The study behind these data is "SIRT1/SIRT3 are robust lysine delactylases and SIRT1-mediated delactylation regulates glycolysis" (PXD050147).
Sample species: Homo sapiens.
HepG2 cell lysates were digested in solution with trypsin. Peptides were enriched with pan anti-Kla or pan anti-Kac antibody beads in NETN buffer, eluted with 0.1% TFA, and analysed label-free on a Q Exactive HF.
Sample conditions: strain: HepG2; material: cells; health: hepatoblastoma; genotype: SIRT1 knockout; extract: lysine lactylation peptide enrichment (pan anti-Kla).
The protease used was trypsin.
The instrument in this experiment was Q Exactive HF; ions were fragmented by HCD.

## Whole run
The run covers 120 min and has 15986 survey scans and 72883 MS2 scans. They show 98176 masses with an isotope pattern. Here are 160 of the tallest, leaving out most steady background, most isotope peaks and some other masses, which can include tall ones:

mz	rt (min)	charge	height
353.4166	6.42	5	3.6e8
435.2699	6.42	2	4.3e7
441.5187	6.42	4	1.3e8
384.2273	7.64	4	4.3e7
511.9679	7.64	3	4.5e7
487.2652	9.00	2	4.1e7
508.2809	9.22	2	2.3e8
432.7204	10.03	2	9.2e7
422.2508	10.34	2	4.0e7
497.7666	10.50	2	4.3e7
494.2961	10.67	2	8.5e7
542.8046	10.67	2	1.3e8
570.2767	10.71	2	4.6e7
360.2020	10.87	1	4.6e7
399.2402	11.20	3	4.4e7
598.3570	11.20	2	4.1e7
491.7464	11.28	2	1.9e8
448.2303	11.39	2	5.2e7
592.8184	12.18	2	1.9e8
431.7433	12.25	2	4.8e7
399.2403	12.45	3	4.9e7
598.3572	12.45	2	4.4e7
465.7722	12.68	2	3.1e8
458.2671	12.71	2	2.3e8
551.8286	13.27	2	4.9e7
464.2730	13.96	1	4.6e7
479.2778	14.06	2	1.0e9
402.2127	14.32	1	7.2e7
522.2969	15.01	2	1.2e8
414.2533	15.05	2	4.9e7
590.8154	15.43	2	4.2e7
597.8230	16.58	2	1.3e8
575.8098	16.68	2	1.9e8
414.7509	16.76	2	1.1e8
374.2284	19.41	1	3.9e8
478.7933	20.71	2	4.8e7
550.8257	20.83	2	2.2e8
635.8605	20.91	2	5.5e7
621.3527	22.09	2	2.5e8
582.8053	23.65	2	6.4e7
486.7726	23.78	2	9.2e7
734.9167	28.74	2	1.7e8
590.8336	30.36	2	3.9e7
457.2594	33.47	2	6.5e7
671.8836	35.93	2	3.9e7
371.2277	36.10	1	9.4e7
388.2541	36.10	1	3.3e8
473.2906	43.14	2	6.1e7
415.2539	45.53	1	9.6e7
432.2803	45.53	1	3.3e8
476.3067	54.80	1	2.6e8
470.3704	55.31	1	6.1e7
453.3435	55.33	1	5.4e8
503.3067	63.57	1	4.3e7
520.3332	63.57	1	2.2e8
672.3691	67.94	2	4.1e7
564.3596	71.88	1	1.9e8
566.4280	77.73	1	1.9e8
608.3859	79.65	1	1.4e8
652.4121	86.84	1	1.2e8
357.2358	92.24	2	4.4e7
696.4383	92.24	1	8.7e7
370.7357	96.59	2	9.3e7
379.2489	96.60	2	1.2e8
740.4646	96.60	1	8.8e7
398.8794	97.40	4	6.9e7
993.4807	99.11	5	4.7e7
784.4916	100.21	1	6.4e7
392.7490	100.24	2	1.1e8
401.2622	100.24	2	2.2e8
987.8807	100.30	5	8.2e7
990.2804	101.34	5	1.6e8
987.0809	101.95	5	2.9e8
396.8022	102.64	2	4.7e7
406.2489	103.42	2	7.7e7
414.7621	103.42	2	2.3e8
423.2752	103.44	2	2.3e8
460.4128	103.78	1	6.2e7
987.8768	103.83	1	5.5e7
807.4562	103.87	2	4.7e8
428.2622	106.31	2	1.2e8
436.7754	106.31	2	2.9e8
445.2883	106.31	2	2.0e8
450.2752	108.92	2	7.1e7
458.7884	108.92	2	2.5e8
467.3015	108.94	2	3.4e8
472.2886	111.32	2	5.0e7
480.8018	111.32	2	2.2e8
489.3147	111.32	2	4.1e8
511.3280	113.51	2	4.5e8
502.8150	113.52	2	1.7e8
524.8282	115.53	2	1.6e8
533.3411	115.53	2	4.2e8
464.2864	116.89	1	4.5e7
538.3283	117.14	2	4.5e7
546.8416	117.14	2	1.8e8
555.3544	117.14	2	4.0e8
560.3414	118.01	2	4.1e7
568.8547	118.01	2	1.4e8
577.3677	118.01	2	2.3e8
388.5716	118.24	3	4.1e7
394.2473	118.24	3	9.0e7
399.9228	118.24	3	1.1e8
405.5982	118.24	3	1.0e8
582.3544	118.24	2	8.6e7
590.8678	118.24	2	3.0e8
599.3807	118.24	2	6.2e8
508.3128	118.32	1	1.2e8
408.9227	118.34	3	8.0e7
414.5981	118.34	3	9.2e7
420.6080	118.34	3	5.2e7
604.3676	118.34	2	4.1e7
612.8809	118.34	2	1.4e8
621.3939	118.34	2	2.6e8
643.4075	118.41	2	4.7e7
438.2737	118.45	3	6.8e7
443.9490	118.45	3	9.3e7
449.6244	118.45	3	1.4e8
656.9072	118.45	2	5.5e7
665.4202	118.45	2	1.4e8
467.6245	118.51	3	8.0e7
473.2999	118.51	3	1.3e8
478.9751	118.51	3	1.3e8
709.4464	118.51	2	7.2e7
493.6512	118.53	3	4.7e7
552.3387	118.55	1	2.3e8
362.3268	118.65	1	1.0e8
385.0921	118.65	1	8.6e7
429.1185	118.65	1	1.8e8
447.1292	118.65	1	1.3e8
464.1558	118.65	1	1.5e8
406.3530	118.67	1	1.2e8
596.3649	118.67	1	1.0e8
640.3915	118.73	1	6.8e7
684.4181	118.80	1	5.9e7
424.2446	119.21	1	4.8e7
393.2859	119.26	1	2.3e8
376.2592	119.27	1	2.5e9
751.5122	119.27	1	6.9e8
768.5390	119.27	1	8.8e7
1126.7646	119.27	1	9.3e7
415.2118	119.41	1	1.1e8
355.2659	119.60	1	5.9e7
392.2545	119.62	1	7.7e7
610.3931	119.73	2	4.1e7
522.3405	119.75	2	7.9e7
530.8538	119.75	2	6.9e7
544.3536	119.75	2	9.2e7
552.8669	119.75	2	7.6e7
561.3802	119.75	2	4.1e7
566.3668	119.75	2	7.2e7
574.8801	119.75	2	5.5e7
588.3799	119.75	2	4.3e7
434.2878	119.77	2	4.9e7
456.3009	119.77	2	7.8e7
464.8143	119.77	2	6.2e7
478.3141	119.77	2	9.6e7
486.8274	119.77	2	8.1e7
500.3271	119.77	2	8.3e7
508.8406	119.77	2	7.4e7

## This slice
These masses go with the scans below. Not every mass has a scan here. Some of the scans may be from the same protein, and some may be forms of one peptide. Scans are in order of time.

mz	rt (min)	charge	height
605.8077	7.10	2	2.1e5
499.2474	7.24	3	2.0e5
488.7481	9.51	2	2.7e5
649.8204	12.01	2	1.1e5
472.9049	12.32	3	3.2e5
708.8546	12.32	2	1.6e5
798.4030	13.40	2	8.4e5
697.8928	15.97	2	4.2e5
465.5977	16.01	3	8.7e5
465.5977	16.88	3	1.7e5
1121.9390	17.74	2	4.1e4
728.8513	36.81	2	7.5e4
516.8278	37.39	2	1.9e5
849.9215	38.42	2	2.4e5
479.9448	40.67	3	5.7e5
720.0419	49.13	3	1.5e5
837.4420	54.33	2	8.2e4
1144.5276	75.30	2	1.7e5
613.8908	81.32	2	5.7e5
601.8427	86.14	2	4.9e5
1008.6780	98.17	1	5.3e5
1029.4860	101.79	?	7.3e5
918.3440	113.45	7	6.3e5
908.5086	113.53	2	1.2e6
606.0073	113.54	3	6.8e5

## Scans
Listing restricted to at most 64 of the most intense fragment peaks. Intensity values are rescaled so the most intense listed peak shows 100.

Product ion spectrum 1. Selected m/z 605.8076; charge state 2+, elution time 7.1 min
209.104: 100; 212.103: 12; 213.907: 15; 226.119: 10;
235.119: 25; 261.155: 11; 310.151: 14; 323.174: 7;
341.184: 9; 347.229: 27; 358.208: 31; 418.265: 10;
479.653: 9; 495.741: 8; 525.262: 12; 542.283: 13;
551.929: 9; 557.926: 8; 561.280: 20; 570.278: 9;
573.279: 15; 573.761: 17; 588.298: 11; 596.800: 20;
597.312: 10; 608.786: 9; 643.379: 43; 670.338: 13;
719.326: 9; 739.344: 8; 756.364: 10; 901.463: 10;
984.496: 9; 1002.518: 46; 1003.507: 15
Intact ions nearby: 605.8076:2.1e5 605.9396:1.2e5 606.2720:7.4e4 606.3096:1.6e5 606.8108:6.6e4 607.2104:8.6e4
Fragment matches:
| m/z | ion |
|---|---|
| 209.104 | b2 |
| 226.119 | PQ internal |
| 310.151 | b3 |
| 347.229 | y2 |
| 418.265 | y3 |
| 561.280 | y9-H2O^2 |
| 596.800 | precursor-H2O^2 |
| 643.379 | y5 |
| 901.463 | y7 |
| 984.496 | y8-H2O |
| 1002.518 | y8 |
Possible identities:
  AHTEEPQAK(lac)K	85%
  AHTEEPQAKK(lac)	5%
These differ only in where the modification sits.

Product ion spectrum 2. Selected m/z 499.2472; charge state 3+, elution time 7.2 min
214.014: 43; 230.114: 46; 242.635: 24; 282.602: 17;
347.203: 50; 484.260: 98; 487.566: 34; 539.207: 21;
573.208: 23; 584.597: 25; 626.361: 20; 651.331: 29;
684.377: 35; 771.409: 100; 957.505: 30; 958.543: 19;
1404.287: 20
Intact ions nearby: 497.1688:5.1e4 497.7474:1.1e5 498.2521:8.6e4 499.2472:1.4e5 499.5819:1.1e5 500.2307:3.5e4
Fragment matches:
| m/z | ion |
|---|---|
| 242.635 | y4^2 |
| 347.203 | y3 |
| 484.260 | y4 |
| 651.331 | y12^2 |
| 684.377 | y5 |
| 771.409 | y6 |
| 957.505 | y8 |
Possible identities:
  GHGSEASVSK(lac)HTAR	40%
  anything else	60%

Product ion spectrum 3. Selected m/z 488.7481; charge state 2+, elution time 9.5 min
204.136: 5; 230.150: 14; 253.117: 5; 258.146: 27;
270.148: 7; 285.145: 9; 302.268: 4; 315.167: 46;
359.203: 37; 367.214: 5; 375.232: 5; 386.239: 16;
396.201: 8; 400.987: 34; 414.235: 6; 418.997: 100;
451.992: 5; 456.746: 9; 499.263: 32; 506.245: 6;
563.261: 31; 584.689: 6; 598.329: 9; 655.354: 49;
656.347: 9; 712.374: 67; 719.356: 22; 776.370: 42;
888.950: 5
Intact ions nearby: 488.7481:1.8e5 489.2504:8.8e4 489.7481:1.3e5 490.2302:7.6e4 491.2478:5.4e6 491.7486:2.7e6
Fragment matches:
| m/z | ion |
|---|---|
| 230.150 | a2 |
| 258.146 | b2 |
| 315.167 | b3 |
| 359.203 | y3 |
| 386.239 | a4 |
| 414.235 | b4 |
| 456.746 | precursor-CH4SO^2 |
| 499.263 | y5-CH4SO |
| 506.245 | y4 |
| 563.261 | y5 |
| 598.329 | y6-CH4SO |
| 655.354 | y7-CH4SO |
| 712.374 | y8-CH4SO |
| 719.356 | y7 |
| 776.370 | y8 |
Possible identities:
  K(lac)GGVGM(ox)PSR	90%

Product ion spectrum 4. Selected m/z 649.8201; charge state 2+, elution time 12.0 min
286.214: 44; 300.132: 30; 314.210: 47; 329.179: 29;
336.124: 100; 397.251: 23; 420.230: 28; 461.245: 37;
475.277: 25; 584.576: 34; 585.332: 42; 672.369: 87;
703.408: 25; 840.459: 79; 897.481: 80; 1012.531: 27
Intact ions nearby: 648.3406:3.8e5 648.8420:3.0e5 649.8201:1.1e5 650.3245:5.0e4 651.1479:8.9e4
Fragment matches:
| m/z | ion |
|---|---|
| 672.369 | y5 |
| 840.459 | y7 |
| 897.481 | y8 |
Possible identities:
  SAQDGPAPAEK(lac)R	40%
  anything else	60%

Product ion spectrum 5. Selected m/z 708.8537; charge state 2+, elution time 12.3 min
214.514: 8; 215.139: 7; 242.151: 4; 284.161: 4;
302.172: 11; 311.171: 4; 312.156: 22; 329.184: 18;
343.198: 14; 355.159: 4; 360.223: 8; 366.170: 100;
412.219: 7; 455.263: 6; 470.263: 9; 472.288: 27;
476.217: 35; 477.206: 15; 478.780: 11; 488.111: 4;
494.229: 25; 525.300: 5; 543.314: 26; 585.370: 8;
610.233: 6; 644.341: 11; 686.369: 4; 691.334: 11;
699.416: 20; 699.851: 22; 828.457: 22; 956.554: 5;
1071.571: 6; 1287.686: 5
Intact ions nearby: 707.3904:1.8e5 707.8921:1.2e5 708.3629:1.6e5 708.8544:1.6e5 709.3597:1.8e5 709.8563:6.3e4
Fragment matches:
| m/z | ion |
|---|---|
| 455.263 | y3-NH3 |
| 470.263 | y7-NH3^2 |
| 472.288 | y3 |
| 478.780 | y7^2 |
| 525.300 | NLPK(lac) internal |
| 585.370 | y4 |
| 699.416 | y5 |
| 699.851 | precursor-H2O^2 |
| 828.457 | y6 |
| 956.554 | y7 |
| 1071.571 | y8 |
Possible identities:
  ESEDKENLPK(lac)R	85%
  anything else	15%

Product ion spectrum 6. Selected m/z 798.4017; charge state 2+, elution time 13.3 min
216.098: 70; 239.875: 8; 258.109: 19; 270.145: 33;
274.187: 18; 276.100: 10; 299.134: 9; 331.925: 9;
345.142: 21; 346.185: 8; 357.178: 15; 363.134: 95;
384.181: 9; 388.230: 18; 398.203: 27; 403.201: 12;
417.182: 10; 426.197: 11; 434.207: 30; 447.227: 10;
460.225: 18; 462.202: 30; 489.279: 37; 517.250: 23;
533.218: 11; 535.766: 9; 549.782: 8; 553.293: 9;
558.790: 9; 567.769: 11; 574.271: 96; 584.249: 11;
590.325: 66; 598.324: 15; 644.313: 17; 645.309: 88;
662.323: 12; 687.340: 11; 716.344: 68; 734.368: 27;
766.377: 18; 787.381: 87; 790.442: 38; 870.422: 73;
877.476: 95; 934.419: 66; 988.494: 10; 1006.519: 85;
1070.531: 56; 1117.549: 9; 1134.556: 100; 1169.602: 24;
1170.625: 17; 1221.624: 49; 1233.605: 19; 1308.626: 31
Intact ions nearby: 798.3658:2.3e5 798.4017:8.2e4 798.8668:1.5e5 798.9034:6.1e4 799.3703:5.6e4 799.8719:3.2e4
Fragment matches:
| m/z | ion |
|---|---|
| 270.145 | b3-H2O |
| 274.187 | y2 |
| 345.142 | SQE internal |
| 357.178 | b4-H2O |
| 388.230 | y3 |
| 489.279 | y4 |
| 558.790 | y9-H2O^2 |
| 590.325 | y5 |
| 790.442 | y6 |
| 877.476 | y7 |
| 988.494 | y8-H2O |
| 1006.519 | y8 |
| 1117.549 | y9-NH3 |
| 1221.624 | y10 |
| 1308.626 | y11 |
Possible identities:
  VSTSSQESK(lac)TTNVR	90%

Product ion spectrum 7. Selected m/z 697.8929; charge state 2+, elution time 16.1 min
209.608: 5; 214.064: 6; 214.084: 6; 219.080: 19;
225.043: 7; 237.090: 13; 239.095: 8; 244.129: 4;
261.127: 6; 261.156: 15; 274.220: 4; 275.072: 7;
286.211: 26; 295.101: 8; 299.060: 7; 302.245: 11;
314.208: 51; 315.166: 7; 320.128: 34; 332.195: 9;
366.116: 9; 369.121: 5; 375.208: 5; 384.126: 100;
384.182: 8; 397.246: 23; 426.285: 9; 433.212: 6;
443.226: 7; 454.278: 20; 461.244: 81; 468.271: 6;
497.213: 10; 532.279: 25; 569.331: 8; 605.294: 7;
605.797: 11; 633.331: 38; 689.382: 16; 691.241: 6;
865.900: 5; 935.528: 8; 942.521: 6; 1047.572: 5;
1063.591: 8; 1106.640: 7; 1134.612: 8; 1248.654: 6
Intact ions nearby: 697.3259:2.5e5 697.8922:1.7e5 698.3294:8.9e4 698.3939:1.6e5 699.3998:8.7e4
Fragment matches:
| m/z | ion |
|---|---|
| 244.129 | y2-NH3 |
| 261.156 | y2 |
| 315.166 | y3-NH3 |
| 332.195 | y3 |
| 426.285 | a4 |
| 443.226 | y4-NH3 |
| 454.278 | b4 |
| 468.271 | b8^2 |
| 689.382 | precursor-NH3^2 |
| 935.528 | b8 |
| 1063.591 | b9 |
| 1106.640 | a10 |
| 1134.612 | b10 |
| 1248.654 | b11 |
Possible identities:
  RPSLPPSK(lac)QANK	40%
  anything else	60%

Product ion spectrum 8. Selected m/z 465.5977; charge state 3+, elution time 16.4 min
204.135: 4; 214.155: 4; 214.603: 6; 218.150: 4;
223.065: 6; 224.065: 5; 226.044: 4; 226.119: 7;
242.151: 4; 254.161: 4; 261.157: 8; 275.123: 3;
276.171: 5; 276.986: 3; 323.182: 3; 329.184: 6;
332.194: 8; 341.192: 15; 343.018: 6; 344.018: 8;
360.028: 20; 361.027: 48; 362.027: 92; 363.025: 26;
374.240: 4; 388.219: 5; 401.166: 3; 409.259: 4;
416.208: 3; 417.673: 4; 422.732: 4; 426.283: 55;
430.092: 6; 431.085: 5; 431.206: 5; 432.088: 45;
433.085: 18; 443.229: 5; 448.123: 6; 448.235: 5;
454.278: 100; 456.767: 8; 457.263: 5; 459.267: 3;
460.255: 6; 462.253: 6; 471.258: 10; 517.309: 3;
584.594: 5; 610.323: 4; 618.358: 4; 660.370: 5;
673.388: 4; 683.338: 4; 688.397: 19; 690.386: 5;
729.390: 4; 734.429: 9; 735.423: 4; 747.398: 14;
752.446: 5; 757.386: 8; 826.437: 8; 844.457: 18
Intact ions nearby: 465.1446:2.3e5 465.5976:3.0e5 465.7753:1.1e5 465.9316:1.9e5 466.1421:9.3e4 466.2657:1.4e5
Fragment matches:
| m/z | ion |
|---|---|
| 254.161 | b2 |
| 261.157 | y2 |
| 276.171 | b5^2 |
| 323.182 | b3-H2O |
| 332.194 | y3 |
| 341.192 | b3 |
| 422.732 | y7^2 |
| 426.283 | a4 |
| 443.229 | y4-NH3 |
| 454.278 | b4 |
| 459.267 | b8-H2O^2 |
| 460.255 | y4 |
| 462.253 | y8-H2O^2 |
| 471.258 | y8^2 |
| 610.323 | PPSK(lac)Q internal |
| 660.370 | y5 |
| 729.390 | y6-H2O |
| 735.423 | b7 |
| 747.398 | y6 |
| 826.437 | y7-H2O |
| 844.457 | y7 |
Possible identities:
  RPSLPPSK(lac)QANK	90%

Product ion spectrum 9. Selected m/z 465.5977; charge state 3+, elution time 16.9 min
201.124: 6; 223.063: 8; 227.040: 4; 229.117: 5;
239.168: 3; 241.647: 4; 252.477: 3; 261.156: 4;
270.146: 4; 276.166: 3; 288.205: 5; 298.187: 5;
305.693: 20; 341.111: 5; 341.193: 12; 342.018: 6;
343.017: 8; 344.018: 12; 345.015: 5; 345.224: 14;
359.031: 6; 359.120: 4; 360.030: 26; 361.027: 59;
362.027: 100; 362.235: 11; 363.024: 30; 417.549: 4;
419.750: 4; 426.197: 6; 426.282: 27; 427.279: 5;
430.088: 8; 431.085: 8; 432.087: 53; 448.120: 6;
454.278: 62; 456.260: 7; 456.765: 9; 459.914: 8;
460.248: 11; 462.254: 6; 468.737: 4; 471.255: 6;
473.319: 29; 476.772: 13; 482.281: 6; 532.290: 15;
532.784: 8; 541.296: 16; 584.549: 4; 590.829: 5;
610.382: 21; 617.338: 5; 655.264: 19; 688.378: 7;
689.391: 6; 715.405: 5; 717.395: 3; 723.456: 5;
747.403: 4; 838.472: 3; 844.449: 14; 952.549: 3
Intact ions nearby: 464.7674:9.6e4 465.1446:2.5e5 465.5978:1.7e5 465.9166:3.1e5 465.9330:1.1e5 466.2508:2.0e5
Same precursor as scan 8. Recurring here: scan 8's b3, b4, b5^2, y2, y4, y6, y7 and y8^2.
Fragment matches:
| m/z | ion |
|---|---|
| 261.156 | y2 |
| 276.166 | b5^2 |
| 341.193 | b3 |
| 426.282 | a4 |
| 454.278 | b4 |
| 459.914 | precursor-NH3^3 |
| 460.248 | y4 |
| 462.254 | y8-H2O^2 |
| 471.255 | y8^2 |
| 532.290 | b9^2 |
| 717.395 | b7-H2O |
| 747.403 | y6 |
| 844.449 | y7 |
Possible identities:
  RPSLPPSK(lac)QANK	90%

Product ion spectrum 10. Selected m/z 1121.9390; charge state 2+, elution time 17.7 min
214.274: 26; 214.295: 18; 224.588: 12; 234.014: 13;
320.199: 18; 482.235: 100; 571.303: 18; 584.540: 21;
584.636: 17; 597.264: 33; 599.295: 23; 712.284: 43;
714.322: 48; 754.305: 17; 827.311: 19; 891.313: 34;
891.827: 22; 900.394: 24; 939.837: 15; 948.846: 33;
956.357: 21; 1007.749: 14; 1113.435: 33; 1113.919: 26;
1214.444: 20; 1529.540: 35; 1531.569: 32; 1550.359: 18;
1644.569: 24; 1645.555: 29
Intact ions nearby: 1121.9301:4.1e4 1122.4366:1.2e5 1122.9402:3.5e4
Fragment matches:
| m/z | ion |
|---|---|
| 320.199 | a2 |
| 482.235 | y4 |
| 597.264 | y5 |
| 599.295 | b4 |
| 712.284 | y6 |
| 714.322 | b5 |
| 754.305 | b6-NH3 |
| 827.311 | y7 |
| 891.313 | y15^2 |
| 900.394 | b7 |
| 939.837 | y16-NH3^2 |
| 956.357 | y8 |
| 1113.435 | precursor-NH3^2 |
| 1214.444 | y10 |
| 1529.540 | y13 |
| 1531.569 | b12 |
| 1644.569 | y14 |
Possible identities:
  K(lac)FNHDGEEEEEDDDYGSR	85%
  anything else	15%

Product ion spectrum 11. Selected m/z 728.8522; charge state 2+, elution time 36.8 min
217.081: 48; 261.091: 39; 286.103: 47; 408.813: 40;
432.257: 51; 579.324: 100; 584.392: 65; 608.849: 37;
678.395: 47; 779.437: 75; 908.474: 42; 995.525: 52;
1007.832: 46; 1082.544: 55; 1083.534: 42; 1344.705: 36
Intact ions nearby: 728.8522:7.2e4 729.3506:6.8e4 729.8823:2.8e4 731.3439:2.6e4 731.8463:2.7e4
Fragment matches:
| m/z | ion |
|---|---|
| 217.081 | DT internal |
| 432.257 | y3 |
| 579.324 | y4 |
| 678.395 | y5 |
| 779.437 | y6 |
| 908.474 | y7 |
| 995.525 | y8 |
| 1082.544 | y9 |
Possible identities:
  ASDTSSETVFGK(lac)R	90%

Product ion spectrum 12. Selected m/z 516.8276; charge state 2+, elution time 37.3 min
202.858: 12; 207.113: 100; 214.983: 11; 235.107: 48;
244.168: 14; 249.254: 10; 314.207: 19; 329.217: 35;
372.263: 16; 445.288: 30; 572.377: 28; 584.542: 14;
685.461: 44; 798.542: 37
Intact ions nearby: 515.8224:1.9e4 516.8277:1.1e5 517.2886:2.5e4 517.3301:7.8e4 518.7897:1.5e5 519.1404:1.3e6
Fragment matches:
| m/z | ion |
|---|---|
| 207.113 | a2 |
| 235.107 | b2 |
| 244.168 | y2 |
| 314.207 | LK(lac) internal |
| 329.217 | K(lac)K internal |
| 372.263 | y3 |
| 572.377 | y4 |
| 685.461 | y5 |
| 798.542 | y6 |
Possible identities:
  SFILK(lac)KPK	85%
  anything else	15%

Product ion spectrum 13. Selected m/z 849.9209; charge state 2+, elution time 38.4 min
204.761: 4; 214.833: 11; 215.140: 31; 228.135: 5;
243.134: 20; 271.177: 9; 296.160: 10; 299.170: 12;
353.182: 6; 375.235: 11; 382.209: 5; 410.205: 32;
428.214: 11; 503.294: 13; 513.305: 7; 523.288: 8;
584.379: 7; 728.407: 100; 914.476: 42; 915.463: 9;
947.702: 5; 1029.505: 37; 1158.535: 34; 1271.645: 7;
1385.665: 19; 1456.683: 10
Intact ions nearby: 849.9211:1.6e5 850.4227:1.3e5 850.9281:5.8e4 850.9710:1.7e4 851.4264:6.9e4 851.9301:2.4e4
Fragment matches:
| m/z | ion |
|---|---|
| 215.140 | a2 |
| 228.135 | GGL internal |
| 243.134 | b2 |
| 296.160 | b3-H2O |
| 299.170 | LAGG internal |
| 353.182 | b4-H2O |
| 375.235 | y2 |
| 410.205 | b5-H2O |
| 428.214 | b5 |
| 503.294 | y3 |
| 523.288 | b6-H2O |
| 728.407 | y5 |
| 914.476 | y7 |
| 1029.505 | y8 |
| 1158.535 | y9 |
| 1385.665 | y12 |
Possible identities:
  ELAGGLEDGEPQQK(lac)R	90%

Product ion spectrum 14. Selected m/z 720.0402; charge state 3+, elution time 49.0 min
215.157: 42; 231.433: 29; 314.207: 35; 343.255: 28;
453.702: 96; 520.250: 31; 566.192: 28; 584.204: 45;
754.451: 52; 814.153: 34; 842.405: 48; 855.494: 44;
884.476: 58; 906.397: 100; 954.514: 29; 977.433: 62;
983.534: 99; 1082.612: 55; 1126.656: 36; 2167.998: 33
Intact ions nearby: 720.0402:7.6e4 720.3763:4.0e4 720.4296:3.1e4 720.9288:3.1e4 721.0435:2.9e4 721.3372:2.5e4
Fragment matches:
| m/z | ion |
|---|---|
| 453.702 | y8^2 |
| 884.476 | b7 |
| 906.397 | y8 |
| 977.433 | y9 |
| 983.534 | b8 |
| 1082.612 | b9 |
Possible identities:
  K(lac)PKLSEEVVVAPNQESGM(ox)K	20%
  KPK(lac)LSEEVVVAPNQESGM(ox)K	15%
  anything else	65%
These differ only in where the modification sits.

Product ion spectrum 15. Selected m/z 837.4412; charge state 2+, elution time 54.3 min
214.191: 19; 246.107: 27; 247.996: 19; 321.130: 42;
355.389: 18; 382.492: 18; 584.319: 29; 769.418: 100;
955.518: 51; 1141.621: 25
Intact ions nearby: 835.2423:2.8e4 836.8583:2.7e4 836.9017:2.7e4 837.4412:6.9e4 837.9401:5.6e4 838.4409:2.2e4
Fragment matches:
| m/z | ion |
|---|---|
| 246.107 | b3 |
| 769.418 | y6 |
| 955.518 | y8 |
| 1141.621 | y10 |
Possible identities:
  TGSISSSVSVPAK(lac)PER	35%
  anything else	65%

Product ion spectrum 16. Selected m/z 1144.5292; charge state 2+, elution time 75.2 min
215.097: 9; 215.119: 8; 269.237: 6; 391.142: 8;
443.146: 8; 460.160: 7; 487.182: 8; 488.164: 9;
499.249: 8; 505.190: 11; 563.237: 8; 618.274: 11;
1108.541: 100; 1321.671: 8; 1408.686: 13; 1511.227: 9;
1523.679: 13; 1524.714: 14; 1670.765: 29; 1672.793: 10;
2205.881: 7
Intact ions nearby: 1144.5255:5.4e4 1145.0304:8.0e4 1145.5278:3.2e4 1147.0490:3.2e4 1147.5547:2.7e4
Fragment matches:
| m/z | ion |
|---|---|
| 391.142 | b4 |
| 487.182 | b5-H2O |
| 488.164 | b5-NH3 |
| 499.249 | PSNK(lac) internal |
| 505.190 | b5 |
| 618.274 | b6 |
| 1108.541 | y9 |
| 1321.671 | y11 |
| 1408.686 | y12 |
| 1523.679 | y13 |
| 1670.765 | y14 |
Possible identities:
  SSDTNIFDSNVPSNK(lac)SNFSR	40%
  anything else	60%

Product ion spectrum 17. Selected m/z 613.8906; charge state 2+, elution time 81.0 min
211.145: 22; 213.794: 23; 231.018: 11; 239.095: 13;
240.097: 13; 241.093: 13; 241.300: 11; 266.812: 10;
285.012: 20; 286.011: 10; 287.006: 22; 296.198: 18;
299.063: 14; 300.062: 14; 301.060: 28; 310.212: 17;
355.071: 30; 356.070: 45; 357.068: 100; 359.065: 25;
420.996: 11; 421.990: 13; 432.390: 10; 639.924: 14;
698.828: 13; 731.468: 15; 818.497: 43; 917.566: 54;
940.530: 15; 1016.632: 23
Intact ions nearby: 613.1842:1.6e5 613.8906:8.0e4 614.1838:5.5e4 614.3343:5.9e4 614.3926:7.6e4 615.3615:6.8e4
Fragment matches:
| m/z | ion |
|---|---|
| 211.145 | b2 |
| 296.198 | PVV internal |
| 310.212 | b3 |
| 731.468 | y6 |
| 818.497 | y7 |
| 917.566 | y8 |
| 1016.632 | y9 |
Possible identities:
  LPVVSSVVK(lac)VK	35%
  anything else	65%

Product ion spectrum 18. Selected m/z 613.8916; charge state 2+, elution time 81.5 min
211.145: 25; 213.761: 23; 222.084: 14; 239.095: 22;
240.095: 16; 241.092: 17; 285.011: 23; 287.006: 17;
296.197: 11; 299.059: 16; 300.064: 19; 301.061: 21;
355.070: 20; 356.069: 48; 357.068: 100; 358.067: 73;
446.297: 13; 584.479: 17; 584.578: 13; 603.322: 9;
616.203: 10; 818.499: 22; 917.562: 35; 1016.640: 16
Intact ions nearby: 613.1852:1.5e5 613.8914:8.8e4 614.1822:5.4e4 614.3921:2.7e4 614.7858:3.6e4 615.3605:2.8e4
Fragment matches:
| m/z | ion |
|---|---|
| 211.145 | b2 |
| 446.297 | y3 |
| 818.499 | y7 |
| 917.562 | y8 |
| 1016.640 | y9 |
Possible identities:
  LPVVSSVVK(lac)VK	35%
  anything else	65%

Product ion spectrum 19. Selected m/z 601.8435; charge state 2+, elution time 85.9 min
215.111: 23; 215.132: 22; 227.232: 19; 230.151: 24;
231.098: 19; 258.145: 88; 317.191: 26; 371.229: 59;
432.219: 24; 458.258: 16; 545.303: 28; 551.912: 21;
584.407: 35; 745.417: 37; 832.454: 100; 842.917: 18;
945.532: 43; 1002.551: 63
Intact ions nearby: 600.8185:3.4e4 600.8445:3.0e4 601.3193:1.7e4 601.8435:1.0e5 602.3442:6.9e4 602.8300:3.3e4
Fragment matches:
| m/z | ion |
|---|---|
| 230.151 | a2 |
| 258.145 | b2 |
| 317.191 | y3 |
| 371.229 | b3 |
| 432.219 | y4 |
| 458.258 | b4 |
| 545.303 | b5 |
| 745.417 | y7 |
| 832.454 | y8 |
| 945.532 | y9 |
| 1002.551 | y10 |
Possible identities:
  K(lac)GLSSILDAAR	90%

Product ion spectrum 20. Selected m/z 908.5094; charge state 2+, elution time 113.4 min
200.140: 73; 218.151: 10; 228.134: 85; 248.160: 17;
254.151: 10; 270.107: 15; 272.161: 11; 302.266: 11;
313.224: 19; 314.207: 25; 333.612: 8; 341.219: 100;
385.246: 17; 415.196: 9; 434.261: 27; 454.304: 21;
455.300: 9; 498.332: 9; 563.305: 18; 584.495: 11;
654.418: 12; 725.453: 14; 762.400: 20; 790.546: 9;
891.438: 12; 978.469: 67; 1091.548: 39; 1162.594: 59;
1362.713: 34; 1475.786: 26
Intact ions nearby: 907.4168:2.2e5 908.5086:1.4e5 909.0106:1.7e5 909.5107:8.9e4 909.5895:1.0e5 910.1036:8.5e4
Fragment matches:
| m/z | ion |
|---|---|
| 200.140 | a2 |
| 228.134 | b2 |
| 248.160 | y2 |
| 272.161 | K(lac)A internal |
| 313.224 | a3 |
| 314.207 | LK(lac) internal |
| 341.219 | b3 |
| 385.246 | LK(lac)A internal |
| 434.261 | y4 |
| 454.304 | b4 |
| 498.332 | ILK(lac)A internal |
| 563.305 | y5 |
| 654.418 | b5 |
| 725.453 | b6 |
| 762.400 | y7 |
| 891.438 | y8 |
| 978.469 | y9 |
| 1091.548 | y10 |
| 1162.594 | y11 |
| 1362.713 | y12 |
| 1475.786 | y13 |
Possible identities:
  NLILK(lac)AISEAQESVTK	90%

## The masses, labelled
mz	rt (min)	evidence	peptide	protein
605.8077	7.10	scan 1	AHTEEPQAK(lac)K (site uncertain)	ELAC2
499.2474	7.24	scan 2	GHGSEASVSK(lac)HTAR (only a guess)	LUZP1, if the peptide is right
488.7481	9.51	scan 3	K(lac)GGVGM(ox)PSR	ARHGEF1
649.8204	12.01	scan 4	SAQDGPAPAEK(lac)R (only a guess)	ELAC2, if the peptide is right
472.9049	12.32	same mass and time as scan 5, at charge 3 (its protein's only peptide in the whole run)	ESEDKENLPK(lac)R	PPP4R3B (rests on one peptide)
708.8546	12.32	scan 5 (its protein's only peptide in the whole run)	ESEDKENLPK(lac)R	PPP4R3B (rests on one peptide)
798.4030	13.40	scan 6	VSTSSQESK(lac)TTNVR	ZC3H14
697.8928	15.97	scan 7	RPSLPPSK(lac)QANK (only a guess)	ZC3H14, if the peptide is right
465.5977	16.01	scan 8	RPSLPPSK(lac)QANK	ZC3H14
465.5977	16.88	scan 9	RPSLPPSK(lac)QANK	ZC3H14
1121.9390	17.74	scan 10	K(lac)FNHDGEEEEEDDDYGSR	ZC3H14
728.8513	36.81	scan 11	ASDTSSETVFGK(lac)R	LUZP1
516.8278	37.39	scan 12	SFILK(lac)KPK	ZC3H14
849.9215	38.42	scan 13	ELAGGLEDGEPQQK(lac)R	ELAC2
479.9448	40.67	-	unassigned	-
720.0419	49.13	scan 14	K(lac)PKLSEEVVVAPNQESGM(ox)K (only a guess)	ZC3H14, if the peptide is right
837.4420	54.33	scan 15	TGSISSSVSVPAK(lac)PER (only a guess)	ZC3H14, if the peptide is right
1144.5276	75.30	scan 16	SSDTNIFDSNVPSNK(lac)SNFSR (only a guess)	ZC3H14, if the peptide is right
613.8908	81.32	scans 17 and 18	LPVVSSVVK(lac)VK (only a guess)	ZC3H14, if the peptide is right
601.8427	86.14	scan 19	K(lac)GLSSILDAAR	ARHGEF1
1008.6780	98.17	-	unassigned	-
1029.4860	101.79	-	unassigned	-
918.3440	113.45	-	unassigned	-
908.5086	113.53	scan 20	NLILK(lac)AISEAQESVTK	ZC3H14
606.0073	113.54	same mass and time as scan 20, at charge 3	NLILK(lac)AISEAQESVTK	ZC3H14

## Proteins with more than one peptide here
- Scans 1 and 13: 2 peptides of Zinc phosphodiesterase ELAC protein 2 (ELAC2, Q9BQ52). These scans cover residues 798-822 of its 826 residues. Scan 4 may belong here too.
- Scans 3 and 19: 2 peptides of Rho guanine nucleotide exchange factor 1 (ARHGEF1, Q92888). These scans cover residues 263-273 and 302-310 of its 912 residues.
- Scans 6, 8, 9, 10, 12 and 20: 5 peptides of Zinc finger CCCH domain-containing protein 14 (ZC3H14, Q6PJT7). These scans cover residues 131-144, 307-324, 341-368 and 466-473 of its 736 residues. Scans 7, 14, 15, 16, 17 and 18 may belong here too.